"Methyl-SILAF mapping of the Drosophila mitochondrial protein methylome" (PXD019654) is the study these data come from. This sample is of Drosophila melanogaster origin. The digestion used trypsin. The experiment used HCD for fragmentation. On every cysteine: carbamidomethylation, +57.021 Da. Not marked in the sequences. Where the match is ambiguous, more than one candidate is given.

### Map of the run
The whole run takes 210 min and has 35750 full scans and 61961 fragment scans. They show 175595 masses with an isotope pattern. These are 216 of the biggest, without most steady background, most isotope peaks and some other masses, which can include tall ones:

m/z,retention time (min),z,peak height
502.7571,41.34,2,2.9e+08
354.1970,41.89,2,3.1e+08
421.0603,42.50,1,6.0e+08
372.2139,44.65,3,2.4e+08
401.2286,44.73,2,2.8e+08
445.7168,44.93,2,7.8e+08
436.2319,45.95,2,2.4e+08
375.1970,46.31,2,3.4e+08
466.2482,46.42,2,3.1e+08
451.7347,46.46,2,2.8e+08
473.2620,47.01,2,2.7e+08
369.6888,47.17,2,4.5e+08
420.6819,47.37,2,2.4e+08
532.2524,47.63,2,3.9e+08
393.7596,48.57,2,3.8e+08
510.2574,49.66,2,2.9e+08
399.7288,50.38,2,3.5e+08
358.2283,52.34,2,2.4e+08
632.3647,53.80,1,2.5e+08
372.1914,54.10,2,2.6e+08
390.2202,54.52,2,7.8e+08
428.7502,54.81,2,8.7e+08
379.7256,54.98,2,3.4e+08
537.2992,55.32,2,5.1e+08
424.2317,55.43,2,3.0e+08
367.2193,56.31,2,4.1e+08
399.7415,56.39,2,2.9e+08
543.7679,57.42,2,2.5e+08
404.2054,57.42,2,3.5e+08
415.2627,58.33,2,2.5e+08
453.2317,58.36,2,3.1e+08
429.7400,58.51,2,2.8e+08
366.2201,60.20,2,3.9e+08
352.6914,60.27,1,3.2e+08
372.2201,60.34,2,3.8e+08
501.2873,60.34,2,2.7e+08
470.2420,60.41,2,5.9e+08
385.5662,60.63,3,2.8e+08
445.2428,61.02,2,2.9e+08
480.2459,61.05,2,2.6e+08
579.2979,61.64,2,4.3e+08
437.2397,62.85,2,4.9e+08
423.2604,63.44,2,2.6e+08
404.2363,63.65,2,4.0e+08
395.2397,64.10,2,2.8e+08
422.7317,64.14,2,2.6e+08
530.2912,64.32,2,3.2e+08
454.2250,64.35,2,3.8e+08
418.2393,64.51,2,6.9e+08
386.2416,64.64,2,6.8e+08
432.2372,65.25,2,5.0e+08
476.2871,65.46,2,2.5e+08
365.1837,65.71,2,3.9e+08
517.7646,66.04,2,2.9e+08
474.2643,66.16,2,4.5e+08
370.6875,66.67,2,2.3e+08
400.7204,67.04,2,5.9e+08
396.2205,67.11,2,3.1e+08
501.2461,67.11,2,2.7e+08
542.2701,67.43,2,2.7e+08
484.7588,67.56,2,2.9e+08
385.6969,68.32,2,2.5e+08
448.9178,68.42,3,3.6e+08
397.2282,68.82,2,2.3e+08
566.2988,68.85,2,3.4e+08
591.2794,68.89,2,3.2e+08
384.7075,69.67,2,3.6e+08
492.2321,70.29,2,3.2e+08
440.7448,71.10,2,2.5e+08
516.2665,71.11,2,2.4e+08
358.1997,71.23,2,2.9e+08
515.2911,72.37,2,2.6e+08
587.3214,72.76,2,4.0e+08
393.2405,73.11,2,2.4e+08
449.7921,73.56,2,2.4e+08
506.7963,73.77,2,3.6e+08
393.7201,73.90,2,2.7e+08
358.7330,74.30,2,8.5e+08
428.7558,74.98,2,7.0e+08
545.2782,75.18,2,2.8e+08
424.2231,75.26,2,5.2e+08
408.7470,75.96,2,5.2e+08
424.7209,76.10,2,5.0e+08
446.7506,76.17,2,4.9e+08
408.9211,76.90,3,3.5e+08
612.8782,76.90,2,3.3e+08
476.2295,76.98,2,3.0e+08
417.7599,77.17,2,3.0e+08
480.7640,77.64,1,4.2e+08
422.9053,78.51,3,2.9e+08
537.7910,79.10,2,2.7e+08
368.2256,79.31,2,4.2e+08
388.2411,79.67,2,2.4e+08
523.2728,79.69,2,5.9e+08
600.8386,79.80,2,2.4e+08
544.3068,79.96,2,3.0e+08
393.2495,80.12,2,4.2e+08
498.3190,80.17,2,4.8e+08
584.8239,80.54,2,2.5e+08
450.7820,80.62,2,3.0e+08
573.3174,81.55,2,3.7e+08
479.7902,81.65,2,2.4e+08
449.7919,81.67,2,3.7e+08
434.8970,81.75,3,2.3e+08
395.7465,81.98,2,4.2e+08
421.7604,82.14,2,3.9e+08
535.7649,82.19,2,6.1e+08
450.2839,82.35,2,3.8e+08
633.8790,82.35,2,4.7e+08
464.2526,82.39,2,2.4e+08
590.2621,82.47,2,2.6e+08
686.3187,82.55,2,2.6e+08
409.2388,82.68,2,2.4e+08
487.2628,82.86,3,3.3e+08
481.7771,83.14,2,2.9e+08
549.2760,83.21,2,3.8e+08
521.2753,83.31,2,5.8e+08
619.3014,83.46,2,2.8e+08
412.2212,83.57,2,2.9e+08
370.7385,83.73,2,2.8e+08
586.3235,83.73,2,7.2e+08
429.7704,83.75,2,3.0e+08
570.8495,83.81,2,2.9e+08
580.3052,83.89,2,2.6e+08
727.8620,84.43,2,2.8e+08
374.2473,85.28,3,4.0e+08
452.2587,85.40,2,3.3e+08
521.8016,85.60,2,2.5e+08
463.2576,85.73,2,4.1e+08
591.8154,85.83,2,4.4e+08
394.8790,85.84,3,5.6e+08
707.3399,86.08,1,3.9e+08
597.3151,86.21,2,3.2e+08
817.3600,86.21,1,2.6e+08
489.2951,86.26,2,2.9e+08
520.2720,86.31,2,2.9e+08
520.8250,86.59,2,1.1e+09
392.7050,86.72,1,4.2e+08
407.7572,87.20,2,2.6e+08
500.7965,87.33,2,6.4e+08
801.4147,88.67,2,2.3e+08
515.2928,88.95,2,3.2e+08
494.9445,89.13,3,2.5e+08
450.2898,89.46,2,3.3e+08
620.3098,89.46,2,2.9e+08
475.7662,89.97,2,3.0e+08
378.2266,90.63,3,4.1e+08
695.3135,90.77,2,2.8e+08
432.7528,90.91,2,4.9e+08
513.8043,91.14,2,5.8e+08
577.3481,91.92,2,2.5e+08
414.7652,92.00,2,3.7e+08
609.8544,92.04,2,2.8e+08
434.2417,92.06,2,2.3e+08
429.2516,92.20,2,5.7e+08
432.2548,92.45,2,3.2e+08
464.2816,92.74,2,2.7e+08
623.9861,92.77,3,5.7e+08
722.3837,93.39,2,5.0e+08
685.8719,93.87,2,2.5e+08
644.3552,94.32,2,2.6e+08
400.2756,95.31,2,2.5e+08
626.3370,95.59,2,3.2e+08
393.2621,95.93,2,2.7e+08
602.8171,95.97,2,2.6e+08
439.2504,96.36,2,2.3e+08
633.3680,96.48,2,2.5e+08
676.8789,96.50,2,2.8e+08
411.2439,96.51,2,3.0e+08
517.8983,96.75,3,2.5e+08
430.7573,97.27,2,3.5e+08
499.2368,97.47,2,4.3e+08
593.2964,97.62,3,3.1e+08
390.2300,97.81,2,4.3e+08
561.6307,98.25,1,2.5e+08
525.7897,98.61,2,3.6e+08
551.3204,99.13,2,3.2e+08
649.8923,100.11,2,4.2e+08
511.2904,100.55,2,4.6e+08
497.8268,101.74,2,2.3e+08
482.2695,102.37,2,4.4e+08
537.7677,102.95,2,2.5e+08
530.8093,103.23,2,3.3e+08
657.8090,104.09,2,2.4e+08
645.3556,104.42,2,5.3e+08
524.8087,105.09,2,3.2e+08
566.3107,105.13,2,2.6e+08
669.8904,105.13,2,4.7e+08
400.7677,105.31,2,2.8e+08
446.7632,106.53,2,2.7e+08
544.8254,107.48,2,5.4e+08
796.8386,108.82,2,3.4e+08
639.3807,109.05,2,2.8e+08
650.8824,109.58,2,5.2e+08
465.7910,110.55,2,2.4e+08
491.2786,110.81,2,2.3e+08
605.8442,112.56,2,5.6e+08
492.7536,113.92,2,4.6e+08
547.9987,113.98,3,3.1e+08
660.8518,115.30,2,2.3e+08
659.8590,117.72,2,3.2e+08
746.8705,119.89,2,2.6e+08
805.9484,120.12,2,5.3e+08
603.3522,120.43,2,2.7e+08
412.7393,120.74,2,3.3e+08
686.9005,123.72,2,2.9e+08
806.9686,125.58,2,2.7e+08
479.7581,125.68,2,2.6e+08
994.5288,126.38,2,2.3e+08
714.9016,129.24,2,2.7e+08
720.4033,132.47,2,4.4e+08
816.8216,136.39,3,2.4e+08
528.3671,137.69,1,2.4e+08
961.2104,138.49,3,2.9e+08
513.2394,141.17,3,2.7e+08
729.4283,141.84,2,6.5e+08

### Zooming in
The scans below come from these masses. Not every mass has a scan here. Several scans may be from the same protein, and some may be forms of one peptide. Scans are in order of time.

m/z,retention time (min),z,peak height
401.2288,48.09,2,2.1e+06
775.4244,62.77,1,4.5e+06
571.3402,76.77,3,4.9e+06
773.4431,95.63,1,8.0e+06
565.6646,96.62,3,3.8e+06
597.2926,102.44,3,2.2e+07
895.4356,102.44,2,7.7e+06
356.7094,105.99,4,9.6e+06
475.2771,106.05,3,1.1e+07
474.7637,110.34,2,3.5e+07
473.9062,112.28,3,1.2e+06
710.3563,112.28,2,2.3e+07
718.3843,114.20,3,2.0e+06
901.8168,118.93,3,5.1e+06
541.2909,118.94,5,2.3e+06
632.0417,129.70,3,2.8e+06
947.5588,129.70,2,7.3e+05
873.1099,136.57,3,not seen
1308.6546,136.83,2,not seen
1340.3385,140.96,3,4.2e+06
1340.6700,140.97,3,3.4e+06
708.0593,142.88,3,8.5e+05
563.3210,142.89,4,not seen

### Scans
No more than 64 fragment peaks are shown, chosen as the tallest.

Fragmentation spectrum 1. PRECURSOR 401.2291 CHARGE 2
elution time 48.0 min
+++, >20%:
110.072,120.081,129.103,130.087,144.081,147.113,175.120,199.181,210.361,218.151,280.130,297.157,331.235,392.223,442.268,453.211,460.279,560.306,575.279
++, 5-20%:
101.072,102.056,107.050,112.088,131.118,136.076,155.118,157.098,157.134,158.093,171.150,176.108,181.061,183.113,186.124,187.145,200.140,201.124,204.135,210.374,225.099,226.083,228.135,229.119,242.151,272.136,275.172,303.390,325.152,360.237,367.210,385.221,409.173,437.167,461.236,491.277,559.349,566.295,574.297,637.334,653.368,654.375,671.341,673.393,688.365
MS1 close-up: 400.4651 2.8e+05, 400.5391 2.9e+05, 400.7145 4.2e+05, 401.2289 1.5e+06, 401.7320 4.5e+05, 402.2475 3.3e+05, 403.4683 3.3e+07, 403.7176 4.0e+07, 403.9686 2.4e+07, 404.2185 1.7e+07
Call: QNVELAK (confidence 99%)
From: Large ribosomal subunit protein uL4 (RpL4, P09180)
Annotation:
147.11  y1+
218.15  y2+
331.24  y3+
460.28  y4+
559.35  y5+
673.39  y6+
129.10  y1-H2O+
130.09  y1-NH3+
200.14  y2-H2O+
201.12  y2-NH3+
442.27  y4-H2O+
225.10  b2-H2O+
226.08  b2-NH3+
325.15  b3-NH3+
453.21  b4-H2O+
566.30  b5-H2O+
637.33  b6-H2O+
101.07  a1+
392.22  prec-H2O++
102.06  imm(E)

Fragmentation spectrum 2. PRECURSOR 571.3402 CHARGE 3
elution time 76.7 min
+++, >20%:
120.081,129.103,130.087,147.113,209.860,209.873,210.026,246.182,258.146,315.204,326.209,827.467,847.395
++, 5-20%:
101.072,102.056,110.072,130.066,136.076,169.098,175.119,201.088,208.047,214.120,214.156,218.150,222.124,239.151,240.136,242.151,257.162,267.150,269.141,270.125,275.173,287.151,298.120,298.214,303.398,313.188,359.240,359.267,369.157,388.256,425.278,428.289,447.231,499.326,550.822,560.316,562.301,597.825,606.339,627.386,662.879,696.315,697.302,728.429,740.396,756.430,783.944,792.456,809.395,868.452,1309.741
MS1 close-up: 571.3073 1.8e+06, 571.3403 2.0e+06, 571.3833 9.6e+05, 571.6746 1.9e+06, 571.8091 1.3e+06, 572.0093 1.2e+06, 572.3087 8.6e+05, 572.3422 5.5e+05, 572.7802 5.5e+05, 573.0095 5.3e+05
Call: KQFGRPLAANQLIQK (confidence 99%)
From: glutaryl-CoA dehydrogenase (ETF) (152078_at, Q9VMC6)
Annotation:
147.11  y1+
275.17  y2+
388.26  y3+
315.20  y5++
728.43  y13++
792.46  y14++
257.16  b2+
606.34  b11++
662.88  b12++
129.10  y1-H2O+
130.09  y1-NH3+
258.15  y2-NH3+
783.94  y14-NH3++
239.15  b2-H2O+
240.14  b2-NH3+
222.12  b4-H2O++
597.83  b11-NH3++
101.07  imm(Q)
120.08  imm(F)
Probably co-isolated: QWAEQALPAK, 2+, precursor 571.31. Ions: y2+ 218.15, y4+ 428.29, y5+ 499.33, y6+ 627.39, y7+ 756.43, y8+ 827.47

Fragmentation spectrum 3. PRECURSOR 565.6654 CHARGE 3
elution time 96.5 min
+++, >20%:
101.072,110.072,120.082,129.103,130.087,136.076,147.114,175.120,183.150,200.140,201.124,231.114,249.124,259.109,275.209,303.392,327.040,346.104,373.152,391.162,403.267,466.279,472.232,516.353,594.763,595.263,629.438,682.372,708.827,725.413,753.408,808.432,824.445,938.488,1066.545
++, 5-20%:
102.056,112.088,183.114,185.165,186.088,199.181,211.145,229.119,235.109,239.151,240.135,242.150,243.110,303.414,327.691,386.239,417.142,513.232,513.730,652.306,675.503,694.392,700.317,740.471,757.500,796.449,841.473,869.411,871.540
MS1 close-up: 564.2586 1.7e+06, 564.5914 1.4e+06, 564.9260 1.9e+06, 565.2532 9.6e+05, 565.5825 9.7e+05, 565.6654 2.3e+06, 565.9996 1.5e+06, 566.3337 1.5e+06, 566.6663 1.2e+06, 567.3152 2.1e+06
Call: [Gln->pyro-Glu]-QFGRPLAANQLIQKK (confidence 99%)
From: glutaryl-CoA dehydrogenase (ETF) (152078_at, Q9VMC6)
Annotation:
147.11  y1+
275.21  y2+
403.27  y3+
516.35  y4+
629.44  y5+
757.50  y6+
871.54  y7+
259.11  b2+
472.23  b4+
682.37  b6+
753.41  b7+
824.45  b8+
938.49  b9+
1066.55  b10+
129.10  y1-H2O+
130.09  y1-NH3+
386.24  y3-NH3+
740.47  y6-NH3+
231.11  a2+
725.41  a7+
796.45  a8+
183.15  PL-CO internal
186.09  AN internal
211.15  PL internal
242.15  QL internal
243.11  NQ internal
101.07  imm(Q)
112.09  imm(R-NH3)
120.08  imm(F)

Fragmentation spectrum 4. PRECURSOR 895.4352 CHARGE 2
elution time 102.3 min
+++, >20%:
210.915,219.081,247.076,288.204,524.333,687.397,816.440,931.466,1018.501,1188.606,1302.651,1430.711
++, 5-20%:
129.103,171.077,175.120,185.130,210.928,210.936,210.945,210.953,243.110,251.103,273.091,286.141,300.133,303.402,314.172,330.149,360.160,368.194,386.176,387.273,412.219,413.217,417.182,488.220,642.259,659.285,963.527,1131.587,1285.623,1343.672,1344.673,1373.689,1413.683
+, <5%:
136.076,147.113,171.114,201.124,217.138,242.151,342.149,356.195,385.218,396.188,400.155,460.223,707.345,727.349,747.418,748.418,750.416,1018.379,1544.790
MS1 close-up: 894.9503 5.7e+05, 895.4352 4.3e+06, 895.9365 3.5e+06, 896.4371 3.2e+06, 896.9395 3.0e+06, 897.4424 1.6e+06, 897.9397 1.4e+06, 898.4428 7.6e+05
Call: DMLGANGISDEYHVIR (confidence 99%)
From: glutaryl-CoA dehydrogenase (ETF) (152078_at, Q9VMC6)
Annotation:
175.12  y1+
288.20  y2+
387.27  y3+
524.33  y4+
687.40  y5+
816.44  y6+
931.47  y7+
1018.50  y8+
1131.59  y9+
1188.61  y10+
1302.65  y11+
1373.69  y12+
1430.71  y13+
247.08  b2+
360.16  b3+
417.18  b4+
488.22  b5+
659.29  b7+
1285.62  y11-NH3+
1413.68  y13-NH3+
707.35  y13-NH3++
342.15  b3-H2O+
642.26  b7-NH3+
219.08  a2+
460.22  a5+
171.11  LG internal
201.12  IS internal
242.15  LGA internal
243.11  GAN internal
300.13  GANG internal
356.20  LGAN internal
136.08  imm(Y)

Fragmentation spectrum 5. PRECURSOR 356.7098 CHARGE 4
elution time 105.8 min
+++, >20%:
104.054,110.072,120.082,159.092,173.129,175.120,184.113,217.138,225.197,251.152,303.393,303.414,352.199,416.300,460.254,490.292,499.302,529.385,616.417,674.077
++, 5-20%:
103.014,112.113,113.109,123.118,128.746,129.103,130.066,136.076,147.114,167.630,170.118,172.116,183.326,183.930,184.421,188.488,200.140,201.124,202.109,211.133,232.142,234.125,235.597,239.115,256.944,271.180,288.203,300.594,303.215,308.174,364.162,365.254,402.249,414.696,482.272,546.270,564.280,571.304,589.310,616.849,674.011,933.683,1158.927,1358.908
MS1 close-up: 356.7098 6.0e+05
Call: LHTPDMISLLKR (confidence 99%)
From: glutaryl-CoA dehydrogenase (ETF) (152078_at, Q9VMC6)
Annotation:
175.12  y1+
303.22  y2+
416.30  y3+
529.39  y4+
616.42  y5+
365.25  y6++
251.15  b2+
352.20  b3+
564.28  b5+
200.14  y3-NH3++
546.27  b5-H2O+
104.05  imm(M)
110.07  imm(H)

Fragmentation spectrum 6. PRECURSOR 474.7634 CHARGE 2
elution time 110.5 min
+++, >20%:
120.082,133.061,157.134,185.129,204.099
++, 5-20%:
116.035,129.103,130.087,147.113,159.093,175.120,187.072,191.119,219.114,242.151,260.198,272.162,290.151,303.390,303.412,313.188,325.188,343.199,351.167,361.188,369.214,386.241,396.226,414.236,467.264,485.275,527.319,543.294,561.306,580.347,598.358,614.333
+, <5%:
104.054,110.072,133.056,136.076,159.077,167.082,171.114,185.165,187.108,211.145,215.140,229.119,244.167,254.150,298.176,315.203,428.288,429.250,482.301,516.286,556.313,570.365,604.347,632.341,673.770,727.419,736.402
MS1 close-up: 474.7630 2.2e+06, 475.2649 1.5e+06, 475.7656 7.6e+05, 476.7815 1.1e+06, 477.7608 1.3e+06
Call: AITGLAAFAN (confidence 95%)
From: glutaryl-CoA dehydrogenase (ETF) (152078_at, Q9VMC6)
Annotation:
133.06  y1+
204.10  y2+
351.17  y3+
185.13  b2+
343.20  b4+
527.32  b6+
598.36  b7+
116.04  y1-NH3+
187.07  y2-NH3+
325.19  b4-H2O+
580.35  b7-H2O+
727.42  b8-H2O+
157.13  a2+
315.20  a4+
570.37  a7+
159.08  TG internal
171.11  GL internal
191.12  AF-CO internal
215.14  IT internal
219.11  AF internal
242.15  GLA internal
254.15  ITG-H2O internal
272.16  ITG internal
290.15  AAF internal
313.19  GLAA internal
361.19  AAFA internal
120.08  imm(F)

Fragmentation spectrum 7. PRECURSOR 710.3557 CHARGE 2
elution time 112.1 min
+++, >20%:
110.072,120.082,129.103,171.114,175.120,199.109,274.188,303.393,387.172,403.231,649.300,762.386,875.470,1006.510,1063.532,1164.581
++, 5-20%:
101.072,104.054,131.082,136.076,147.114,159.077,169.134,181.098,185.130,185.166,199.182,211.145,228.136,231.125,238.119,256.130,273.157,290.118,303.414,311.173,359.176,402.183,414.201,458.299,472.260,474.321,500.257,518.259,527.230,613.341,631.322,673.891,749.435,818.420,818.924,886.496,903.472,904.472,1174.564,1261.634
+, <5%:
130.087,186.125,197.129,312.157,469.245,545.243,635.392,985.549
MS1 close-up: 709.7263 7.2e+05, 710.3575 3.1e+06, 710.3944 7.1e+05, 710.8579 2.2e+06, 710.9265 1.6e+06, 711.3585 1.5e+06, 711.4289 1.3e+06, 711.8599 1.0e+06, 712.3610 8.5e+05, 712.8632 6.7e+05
Call: ASPTGMILMDEVR (confidence 99%)
From: glutaryl-CoA dehydrogenase (ETF) (152078_at, Q9VMC6)
Annotation:
175.12  y1+
274.19  y2+
403.23  y3+
518.26  y4+
649.30  y5+
762.39  y6+
875.47  y7+
1006.51  y8+
1063.53  y9+
1164.58  y10+
1261.63  y11+
631.32  y11++
159.08  b2+
256.13  b3+
414.20  b5+
545.24  b6+
238.12  b3-H2O+
527.23  b6-H2O+
131.08  a2+
228.14  a3+
171.11  PT-CO internal
181.10  PT-H2O internal
199.11  PT internal
290.12  TGM internal
387.17  PTGM internal
500.26  PTGMI internal
613.34  PTGMIL internal
104.05  imm(M)

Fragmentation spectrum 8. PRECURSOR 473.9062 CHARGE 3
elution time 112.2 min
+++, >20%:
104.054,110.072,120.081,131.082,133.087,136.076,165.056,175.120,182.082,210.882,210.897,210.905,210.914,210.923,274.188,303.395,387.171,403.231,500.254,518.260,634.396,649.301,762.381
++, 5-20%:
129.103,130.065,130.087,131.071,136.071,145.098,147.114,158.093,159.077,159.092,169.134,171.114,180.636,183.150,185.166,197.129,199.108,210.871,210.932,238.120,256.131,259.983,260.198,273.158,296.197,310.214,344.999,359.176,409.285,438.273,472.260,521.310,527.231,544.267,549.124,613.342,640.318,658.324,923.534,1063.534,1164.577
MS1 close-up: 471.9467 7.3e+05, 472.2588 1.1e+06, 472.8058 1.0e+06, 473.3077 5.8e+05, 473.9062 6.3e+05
Same neutral mass as scan 7, at another charge and at about the same time. The peaks in common include that scan's y1+, y2+, y3+, y4+, y5+, y6+, y9+ and y10+.
Call: ASPTGMILMDEVR (confidence 99%)
From: glutaryl-CoA dehydrogenase (ETF) (152078_at, Q9VMC6)
Annotation:
175.12  y1+
274.19  y2+
403.23  y3+
518.26  y4+
649.30  y5+
762.38  y6+
1063.53  y9+
1164.58  y10+
159.08  b2+
256.13  b3+
658.32  b7+
158.09  y1-NH3+
500.25  y4-H2O+
238.12  b3-H2O+
527.23  b6-H2O+
640.32  b7-H2O+
131.08  a2+
387.17  PTGM internal
613.34  PTGMIL internal
104.05  imm(M)

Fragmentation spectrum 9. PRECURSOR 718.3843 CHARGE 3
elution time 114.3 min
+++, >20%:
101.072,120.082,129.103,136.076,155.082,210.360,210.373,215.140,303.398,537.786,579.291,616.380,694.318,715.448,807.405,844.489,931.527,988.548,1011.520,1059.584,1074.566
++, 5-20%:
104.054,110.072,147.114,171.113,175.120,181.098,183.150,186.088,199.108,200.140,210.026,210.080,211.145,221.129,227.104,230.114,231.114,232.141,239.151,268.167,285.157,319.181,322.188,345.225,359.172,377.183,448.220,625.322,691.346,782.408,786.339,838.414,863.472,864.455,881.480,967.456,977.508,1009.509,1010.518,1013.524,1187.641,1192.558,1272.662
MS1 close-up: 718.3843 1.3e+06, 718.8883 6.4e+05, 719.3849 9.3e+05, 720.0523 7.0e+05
Call: QKPEVAEVPTPGILDAGEFR (confidence 90%)
From: LD46156p (CG10527, Q8MR08)
Annotation:
175.12  y1+
322.19  y2+
579.29  y5+
694.32  y6+
807.41  y7+
977.51  y9+
1074.57  y10+
537.79  y10++
1272.66  y12+
782.41  b7+
881.48  b8+
239.15  b2-H2O+
863.47  b8-H2O+
864.46  b8-NH3+
101.07  a1+
268.17  PGI internal
625.32  PEVAEV internal
120.08  imm(F)

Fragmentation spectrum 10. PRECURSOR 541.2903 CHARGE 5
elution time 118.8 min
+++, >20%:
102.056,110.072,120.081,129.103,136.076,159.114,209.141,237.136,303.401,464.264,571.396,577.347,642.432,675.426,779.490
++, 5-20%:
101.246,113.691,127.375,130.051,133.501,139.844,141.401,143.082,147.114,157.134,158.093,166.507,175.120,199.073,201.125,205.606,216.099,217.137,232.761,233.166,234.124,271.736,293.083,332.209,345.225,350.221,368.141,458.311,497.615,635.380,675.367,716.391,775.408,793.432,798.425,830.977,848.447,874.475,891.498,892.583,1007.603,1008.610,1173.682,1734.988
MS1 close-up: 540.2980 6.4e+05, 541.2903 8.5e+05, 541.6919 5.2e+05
Call: HVINLESVNTYEGTHDIHALILGR picked at isotope +1 (confidence 95%)
From: glutaryl-CoA dehydrogenase (ETF) (152078_at, Q9VMC6)
Annotation:
175.12  y1+
345.23  y3+
458.31  y4+
571.40  y5+
642.43  y6+
779.49  y7+
892.58  y8+
1007.60  y9+
716.39  y13++
848.45  y15++
237.14  b2+
350.22  b3+
464.26  b4+
577.35  b5+
158.09  y1-NH3+
332.21  b3-H2O+
775.41  b7-H2O+
874.48  b8-H2O+
209.14  a2+
216.10  NT internal
102.06  imm(E)
110.07  imm(H)
136.08  imm(Y)
1008.61  y9+ M+1

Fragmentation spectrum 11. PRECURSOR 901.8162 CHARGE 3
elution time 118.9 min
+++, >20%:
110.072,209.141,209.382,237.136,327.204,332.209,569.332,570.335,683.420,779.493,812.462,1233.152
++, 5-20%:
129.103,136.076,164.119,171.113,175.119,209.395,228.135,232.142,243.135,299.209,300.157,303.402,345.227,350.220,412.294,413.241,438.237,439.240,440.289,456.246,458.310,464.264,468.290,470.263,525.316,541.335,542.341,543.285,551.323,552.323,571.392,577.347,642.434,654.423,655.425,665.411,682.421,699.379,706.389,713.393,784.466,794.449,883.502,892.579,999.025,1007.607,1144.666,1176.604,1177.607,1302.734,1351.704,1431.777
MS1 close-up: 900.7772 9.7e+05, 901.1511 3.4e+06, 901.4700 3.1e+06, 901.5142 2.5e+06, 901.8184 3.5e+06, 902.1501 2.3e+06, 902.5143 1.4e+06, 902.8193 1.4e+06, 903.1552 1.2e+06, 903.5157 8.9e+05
Call: HVINLESVNTYEGTHDIHALILGR picked at isotope +2 (confidence 99%)
From: glutaryl-CoA dehydrogenase (ETF) (152078_at, Q9VMC6)
Annotation:
175.12  y1+
232.14  y2+
345.23  y3+
458.31  y4+
571.39  y5+
642.43  y6+
779.49  y7+
892.58  y8+
1007.61  y9+
1144.67  y10+
1302.73  y12+
1431.78  y13+
1176.60  y21++
1233.15  y22++
237.14  b2+
350.22  b3+
464.26  b4+
577.35  b5+
706.39  b6+
332.21  b3-H2O+
438.24  b8-NH3++
209.14  a2+
171.11  LG internal
228.14  IN internal
243.14  LE internal
327.20  VIN internal
440.29  VINL internal
470.26  INLE internal
110.07  imm(H)
136.08  imm(Y)

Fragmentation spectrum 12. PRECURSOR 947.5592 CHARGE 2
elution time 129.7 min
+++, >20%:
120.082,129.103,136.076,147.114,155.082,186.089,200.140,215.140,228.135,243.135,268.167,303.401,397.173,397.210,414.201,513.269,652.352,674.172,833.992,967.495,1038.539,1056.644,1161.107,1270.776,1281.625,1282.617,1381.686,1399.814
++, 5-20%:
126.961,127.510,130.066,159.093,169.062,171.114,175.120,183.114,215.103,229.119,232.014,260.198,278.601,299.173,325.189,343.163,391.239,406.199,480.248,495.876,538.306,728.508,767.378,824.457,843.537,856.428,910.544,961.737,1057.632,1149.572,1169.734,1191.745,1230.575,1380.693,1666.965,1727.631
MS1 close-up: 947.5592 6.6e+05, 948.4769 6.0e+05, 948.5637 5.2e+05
Call: NIPGIETINVDKLNLLK (confidence 99%)
From: Large ribosomal subunit protein uL4 (RpL4, P09180)
Annotation:
147.11  y1+
260.20  y2+
728.51  y6+
843.54  y7+
1056.64  y9+
1169.73  y10+
1270.78  y11+
1399.81  y12+
1666.97  y15+
833.99  y15++
228.14  b2+
325.19  b3+
129.10  y1-H2O+
1149.57  b11-NH3+
200.14  a2+
268.17  IPG internal
397.21  PGIE internal

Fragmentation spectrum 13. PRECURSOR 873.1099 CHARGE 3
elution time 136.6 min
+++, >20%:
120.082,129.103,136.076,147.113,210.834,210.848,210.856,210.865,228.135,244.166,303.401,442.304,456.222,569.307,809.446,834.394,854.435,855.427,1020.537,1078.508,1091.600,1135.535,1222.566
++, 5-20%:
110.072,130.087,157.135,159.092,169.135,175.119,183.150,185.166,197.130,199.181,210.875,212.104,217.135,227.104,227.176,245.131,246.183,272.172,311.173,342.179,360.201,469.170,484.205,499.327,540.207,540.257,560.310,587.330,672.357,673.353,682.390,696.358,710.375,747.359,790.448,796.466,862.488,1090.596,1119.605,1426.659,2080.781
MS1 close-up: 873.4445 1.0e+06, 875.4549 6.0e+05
Call: VPEEQLLPNVAGFSGPFSCLNNAR picked at isotope +1 (confidence 99%)
From: glutaryl-CoA dehydrogenase (ETF) (152078_at, Q9VMC6)
Annotation:
175.12  y1+
360.20  y3+
587.33  y5+
747.36  y6+
834.39  y7+
1078.51  y9+
1135.54  y10+
1222.57  y11+
1426.66  y13+
197.13  b2+
696.36  b6+
809.45  b7+
1020.54  b9+
1119.61  b10+
169.14  a2+
228.14  VAG internal
311.17  PNV internal
342.18  LNN internal
484.21  PEEQ internal
710.38  PEEQLL internal
120.08  imm(F)

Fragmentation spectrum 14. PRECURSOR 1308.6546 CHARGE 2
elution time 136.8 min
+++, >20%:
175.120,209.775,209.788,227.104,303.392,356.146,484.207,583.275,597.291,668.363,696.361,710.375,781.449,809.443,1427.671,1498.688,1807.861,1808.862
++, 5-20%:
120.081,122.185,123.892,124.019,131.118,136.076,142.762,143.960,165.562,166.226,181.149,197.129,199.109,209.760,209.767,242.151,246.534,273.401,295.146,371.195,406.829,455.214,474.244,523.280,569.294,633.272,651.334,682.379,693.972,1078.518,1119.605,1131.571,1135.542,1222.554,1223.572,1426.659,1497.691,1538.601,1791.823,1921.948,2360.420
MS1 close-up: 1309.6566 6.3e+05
Call: VPEEQLLPNVAGFSGPFSCLNNAR (confidence 99%)
From: glutaryl-CoA dehydrogenase (ETF) (152078_at, Q9VMC6)
Annotation:
175.12  y1+
474.24  y4+
1078.52  y9+
1135.54  y10+
1222.55  y11+
1426.66  y13+
1497.69  y14+
1807.86  y17+
197.13  b2+
455.21  b4+
583.28  b5+
696.36  b6+
809.44  b7+
1119.61  b10+
668.36  a6+
781.45  a7+
356.15  PEE internal
371.20  EQL internal
484.21  PEEQ internal
597.29  PEEQL internal
710.38  PEEQLL internal
120.08  imm(F)

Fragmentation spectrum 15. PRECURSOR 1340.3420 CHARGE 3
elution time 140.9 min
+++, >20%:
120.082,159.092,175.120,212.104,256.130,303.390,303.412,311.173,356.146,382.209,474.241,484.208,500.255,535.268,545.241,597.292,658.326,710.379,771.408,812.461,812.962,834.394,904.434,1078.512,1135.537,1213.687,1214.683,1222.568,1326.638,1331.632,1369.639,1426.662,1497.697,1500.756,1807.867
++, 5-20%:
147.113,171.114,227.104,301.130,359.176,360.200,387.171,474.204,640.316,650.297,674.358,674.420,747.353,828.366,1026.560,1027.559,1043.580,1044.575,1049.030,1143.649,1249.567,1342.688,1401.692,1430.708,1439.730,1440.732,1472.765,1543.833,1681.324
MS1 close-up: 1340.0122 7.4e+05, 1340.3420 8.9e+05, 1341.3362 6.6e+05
Call: ASPTGMILMDEVRVPEEQLLPNVAGFSGPFSCLNNAR picked at isotope +2 (confidence 99%)
From: glutaryl-CoA dehydrogenase (ETF) (152078_at, Q9VMC6)
Annotation:
175.12  y1+
360.20  y3+
474.24  y4+
747.35  y6+
834.39  y7+
1078.51  y9+
1135.54  y10+
1222.57  y11+
1369.64  y12+
1426.66  y13+
1497.70  y14+
1807.87  y17+
904.43  y17++
256.13  b3+
545.24  b6+
658.33  b7+
771.41  b8+
1401.69  b13+
1500.76  b14+
1049.03  b19++
640.32  b7-H2O+
1472.77  a14+
171.11  VA internal
212.10  PN internal
227.10  PE internal
311.17  PNV internal
356.15  PEE internal
382.21  PNVA internal
387.17  PTGM internal
484.21  PEEQ internal
500.26  PTGMI internal
597.29  PEEQL internal
710.38  PEEQLL internal
120.08  imm(F)

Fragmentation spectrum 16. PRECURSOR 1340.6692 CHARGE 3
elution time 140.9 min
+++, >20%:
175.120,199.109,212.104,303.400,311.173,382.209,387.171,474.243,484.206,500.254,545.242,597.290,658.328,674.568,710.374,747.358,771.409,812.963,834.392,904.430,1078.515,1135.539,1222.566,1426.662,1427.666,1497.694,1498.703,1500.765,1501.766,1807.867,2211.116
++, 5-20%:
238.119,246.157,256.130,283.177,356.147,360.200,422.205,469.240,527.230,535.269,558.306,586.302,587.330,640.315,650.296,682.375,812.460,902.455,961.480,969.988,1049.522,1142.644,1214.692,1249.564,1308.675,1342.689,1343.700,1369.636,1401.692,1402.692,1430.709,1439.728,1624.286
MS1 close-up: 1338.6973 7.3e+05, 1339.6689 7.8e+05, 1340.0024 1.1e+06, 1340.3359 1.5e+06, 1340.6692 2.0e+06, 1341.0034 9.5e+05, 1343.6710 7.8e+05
Call: ASPTGMILMDEVRVPEEQ[Deamidated]LLPNVAGFSGPFSCLNNAR picked at isotope +2 (confidence 85%)
From: glutaryl-CoA dehydrogenase (ETF) (152078_at, Q9VMC6)
Annotation:
175.12  y1+
246.16  y2+
360.20  y3+
474.24  y4+
587.33  y5+
747.36  y6+
834.39  y7+
1078.52  y9+
1135.54  y10+
1222.57  y11+
1369.64  y12+
1426.66  y13+
1497.69  y14+
1807.87  y17+
904.43  y17++
1624.29  y29++
256.13  b3+
545.24  b6+
658.33  b7+
771.41  b8+
902.46  b9+
1401.69  b13+
1500.77  b14+
1049.52  b19++
2211.12  b20+
238.12  b3-H2O+
527.23  b6-H2O+
640.32  b7-H2O+
199.11  PT internal
212.10  PN internal
311.17  PNV internal
356.15  PEE internal
382.21  PNVA internal
387.17  PTGM internal
500.25  PTGMI internal
586.30  PNVAGF internal
1402.69  b13+ M+1
1427.67  y13+ M+1
1498.70  y14+ M+1
1501.77  b14+ M+1

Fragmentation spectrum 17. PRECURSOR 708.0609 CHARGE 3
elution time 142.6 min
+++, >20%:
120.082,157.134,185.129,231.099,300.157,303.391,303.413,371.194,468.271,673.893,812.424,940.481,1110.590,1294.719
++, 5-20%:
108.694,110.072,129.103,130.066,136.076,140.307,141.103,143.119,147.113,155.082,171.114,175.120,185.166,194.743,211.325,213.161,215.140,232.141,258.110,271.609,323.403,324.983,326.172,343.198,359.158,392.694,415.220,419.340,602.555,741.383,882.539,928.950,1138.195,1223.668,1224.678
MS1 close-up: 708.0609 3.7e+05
Call: LADAITEIALGLQACLHVGR picked at isotope +1 (confidence 99%)
From: glutaryl-CoA dehydrogenase (ETF) (152078_at, Q9VMC6)
Annotation:
175.12  y1+
232.14  y2+
468.27  y4+
741.38  y6+
812.42  y7+
940.48  y8+
1110.59  y10+
1223.67  y11+
1294.72  y12+
185.13  b2+
300.16  b3+
371.19  b4+
157.13  a2+
343.20  a4+
258.11  ADA internal
415.22  AITE internal
110.07  imm(H)
1224.68  y11+ M+1

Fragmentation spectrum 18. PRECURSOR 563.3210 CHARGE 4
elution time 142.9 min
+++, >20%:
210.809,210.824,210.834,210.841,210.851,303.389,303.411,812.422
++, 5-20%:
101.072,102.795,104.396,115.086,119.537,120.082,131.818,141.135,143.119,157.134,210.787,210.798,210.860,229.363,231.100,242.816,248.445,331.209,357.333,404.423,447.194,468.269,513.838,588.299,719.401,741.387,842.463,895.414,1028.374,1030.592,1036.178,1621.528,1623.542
Call: KLADAITEIALGLQACLHVGR picked at isotope +1 (confidence 90%)
From: glutaryl-CoA dehydrogenase (ETF) (152078_at, Q9VMC6)
Annotation:
331.21  y3+
468.27  y4+
741.39  y6+
812.42  y7+
842.46  b8+
101.07  imm(Q)

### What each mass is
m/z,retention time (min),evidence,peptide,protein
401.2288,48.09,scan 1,QNVELAK,RpL4
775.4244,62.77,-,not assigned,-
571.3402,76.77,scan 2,KQFGRPLAANQLIQK,glutaryl-CoA dehydrogenase (ETF) (Q9VMC6)
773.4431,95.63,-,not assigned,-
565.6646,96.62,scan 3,[Gln->pyro-Glu]-QFGRPLAANQLIQKK,glutaryl-CoA dehydrogenase (ETF) (Q9VMC6)
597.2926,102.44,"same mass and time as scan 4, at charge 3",DMLGANGISDEYHVIR,glutaryl-CoA dehydrogenase (ETF) (Q9VMC6)
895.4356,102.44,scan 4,DMLGANGISDEYHVIR,glutaryl-CoA dehydrogenase (ETF) (Q9VMC6)
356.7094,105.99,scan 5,LHTPDMISLLKR,glutaryl-CoA dehydrogenase (ETF) (Q9VMC6)
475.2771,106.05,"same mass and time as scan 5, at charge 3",LHTPDMISLLKR,glutaryl-CoA dehydrogenase (ETF) (Q9VMC6)
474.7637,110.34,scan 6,AITGLAAFAN,glutaryl-CoA dehydrogenase (ETF) (Q9VMC6)
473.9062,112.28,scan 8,ASPTGMILMDEVR,glutaryl-CoA dehydrogenase (ETF) (Q9VMC6)
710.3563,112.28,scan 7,ASPTGMILMDEVR,glutaryl-CoA dehydrogenase (ETF) (Q9VMC6)
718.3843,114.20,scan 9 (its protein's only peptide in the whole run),QKPEVAEVPTPGILDAGEFR,LD46156p (Q8MR08) (rests on one peptide)
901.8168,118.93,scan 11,HVINLESVNTYEGTHDIHALILGR picked at isotope +2,glutaryl-CoA dehydrogenase (ETF) (Q9VMC6)
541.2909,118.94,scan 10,HVINLESVNTYEGTHDIHALILGR picked at isotope +1,glutaryl-CoA dehydrogenase (ETF) (Q9VMC6)
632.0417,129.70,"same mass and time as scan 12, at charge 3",NIPGIETINVDKLNLLK,RpL4
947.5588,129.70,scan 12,NIPGIETINVDKLNLLK,RpL4
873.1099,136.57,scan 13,VPEEQLLPNVAGFSGPFSCLNNAR picked at isotope +1,glutaryl-CoA dehydrogenase (ETF) (Q9VMC6)
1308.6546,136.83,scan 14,VPEEQLLPNVAGFSGPFSCLNNAR,glutaryl-CoA dehydrogenase (ETF) (Q9VMC6)
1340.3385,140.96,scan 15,ASPTGMILMDEVRVPEEQLLPNVAGFSGPFSCLNNAR picked at isotope +2,glutaryl-CoA dehydrogenase (ETF) (Q9VMC6)
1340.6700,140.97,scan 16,ASPTGMILMDEVRVPEEQ[Deamidated]LLPNVAGFSGPFSCLNNAR picked at isotope +2,glutaryl-CoA dehydrogenase (ETF) (Q9VMC6)
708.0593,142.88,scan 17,LADAITEIALGLQACLHVGR picked at isotope +1,glutaryl-CoA dehydrogenase (ETF) (Q9VMC6)
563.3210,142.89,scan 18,KLADAITEIALGLQACLHVGR picked at isotope +1,glutaryl-CoA dehydrogenase (ETF) (Q9VMC6)

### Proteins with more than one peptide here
- Scans 1 and 12: 2 peptides of Large ribosomal subunit protein uL4 (RpL4, P09180). These scans cover residues 226-242 and 361-367 of its 401 residues.
- Scans 2, 3, 4, 5, 6, 7, 8, 10, 11, 13, 14, 15, 16, 17 and 18: 11 peptides of glutaryl-CoA dehydrogenase (ETF) (152078_at, Q9VMC6). These scans cover residues 241-277, 303-338, 344-355 and 370-419 of its 419 residues.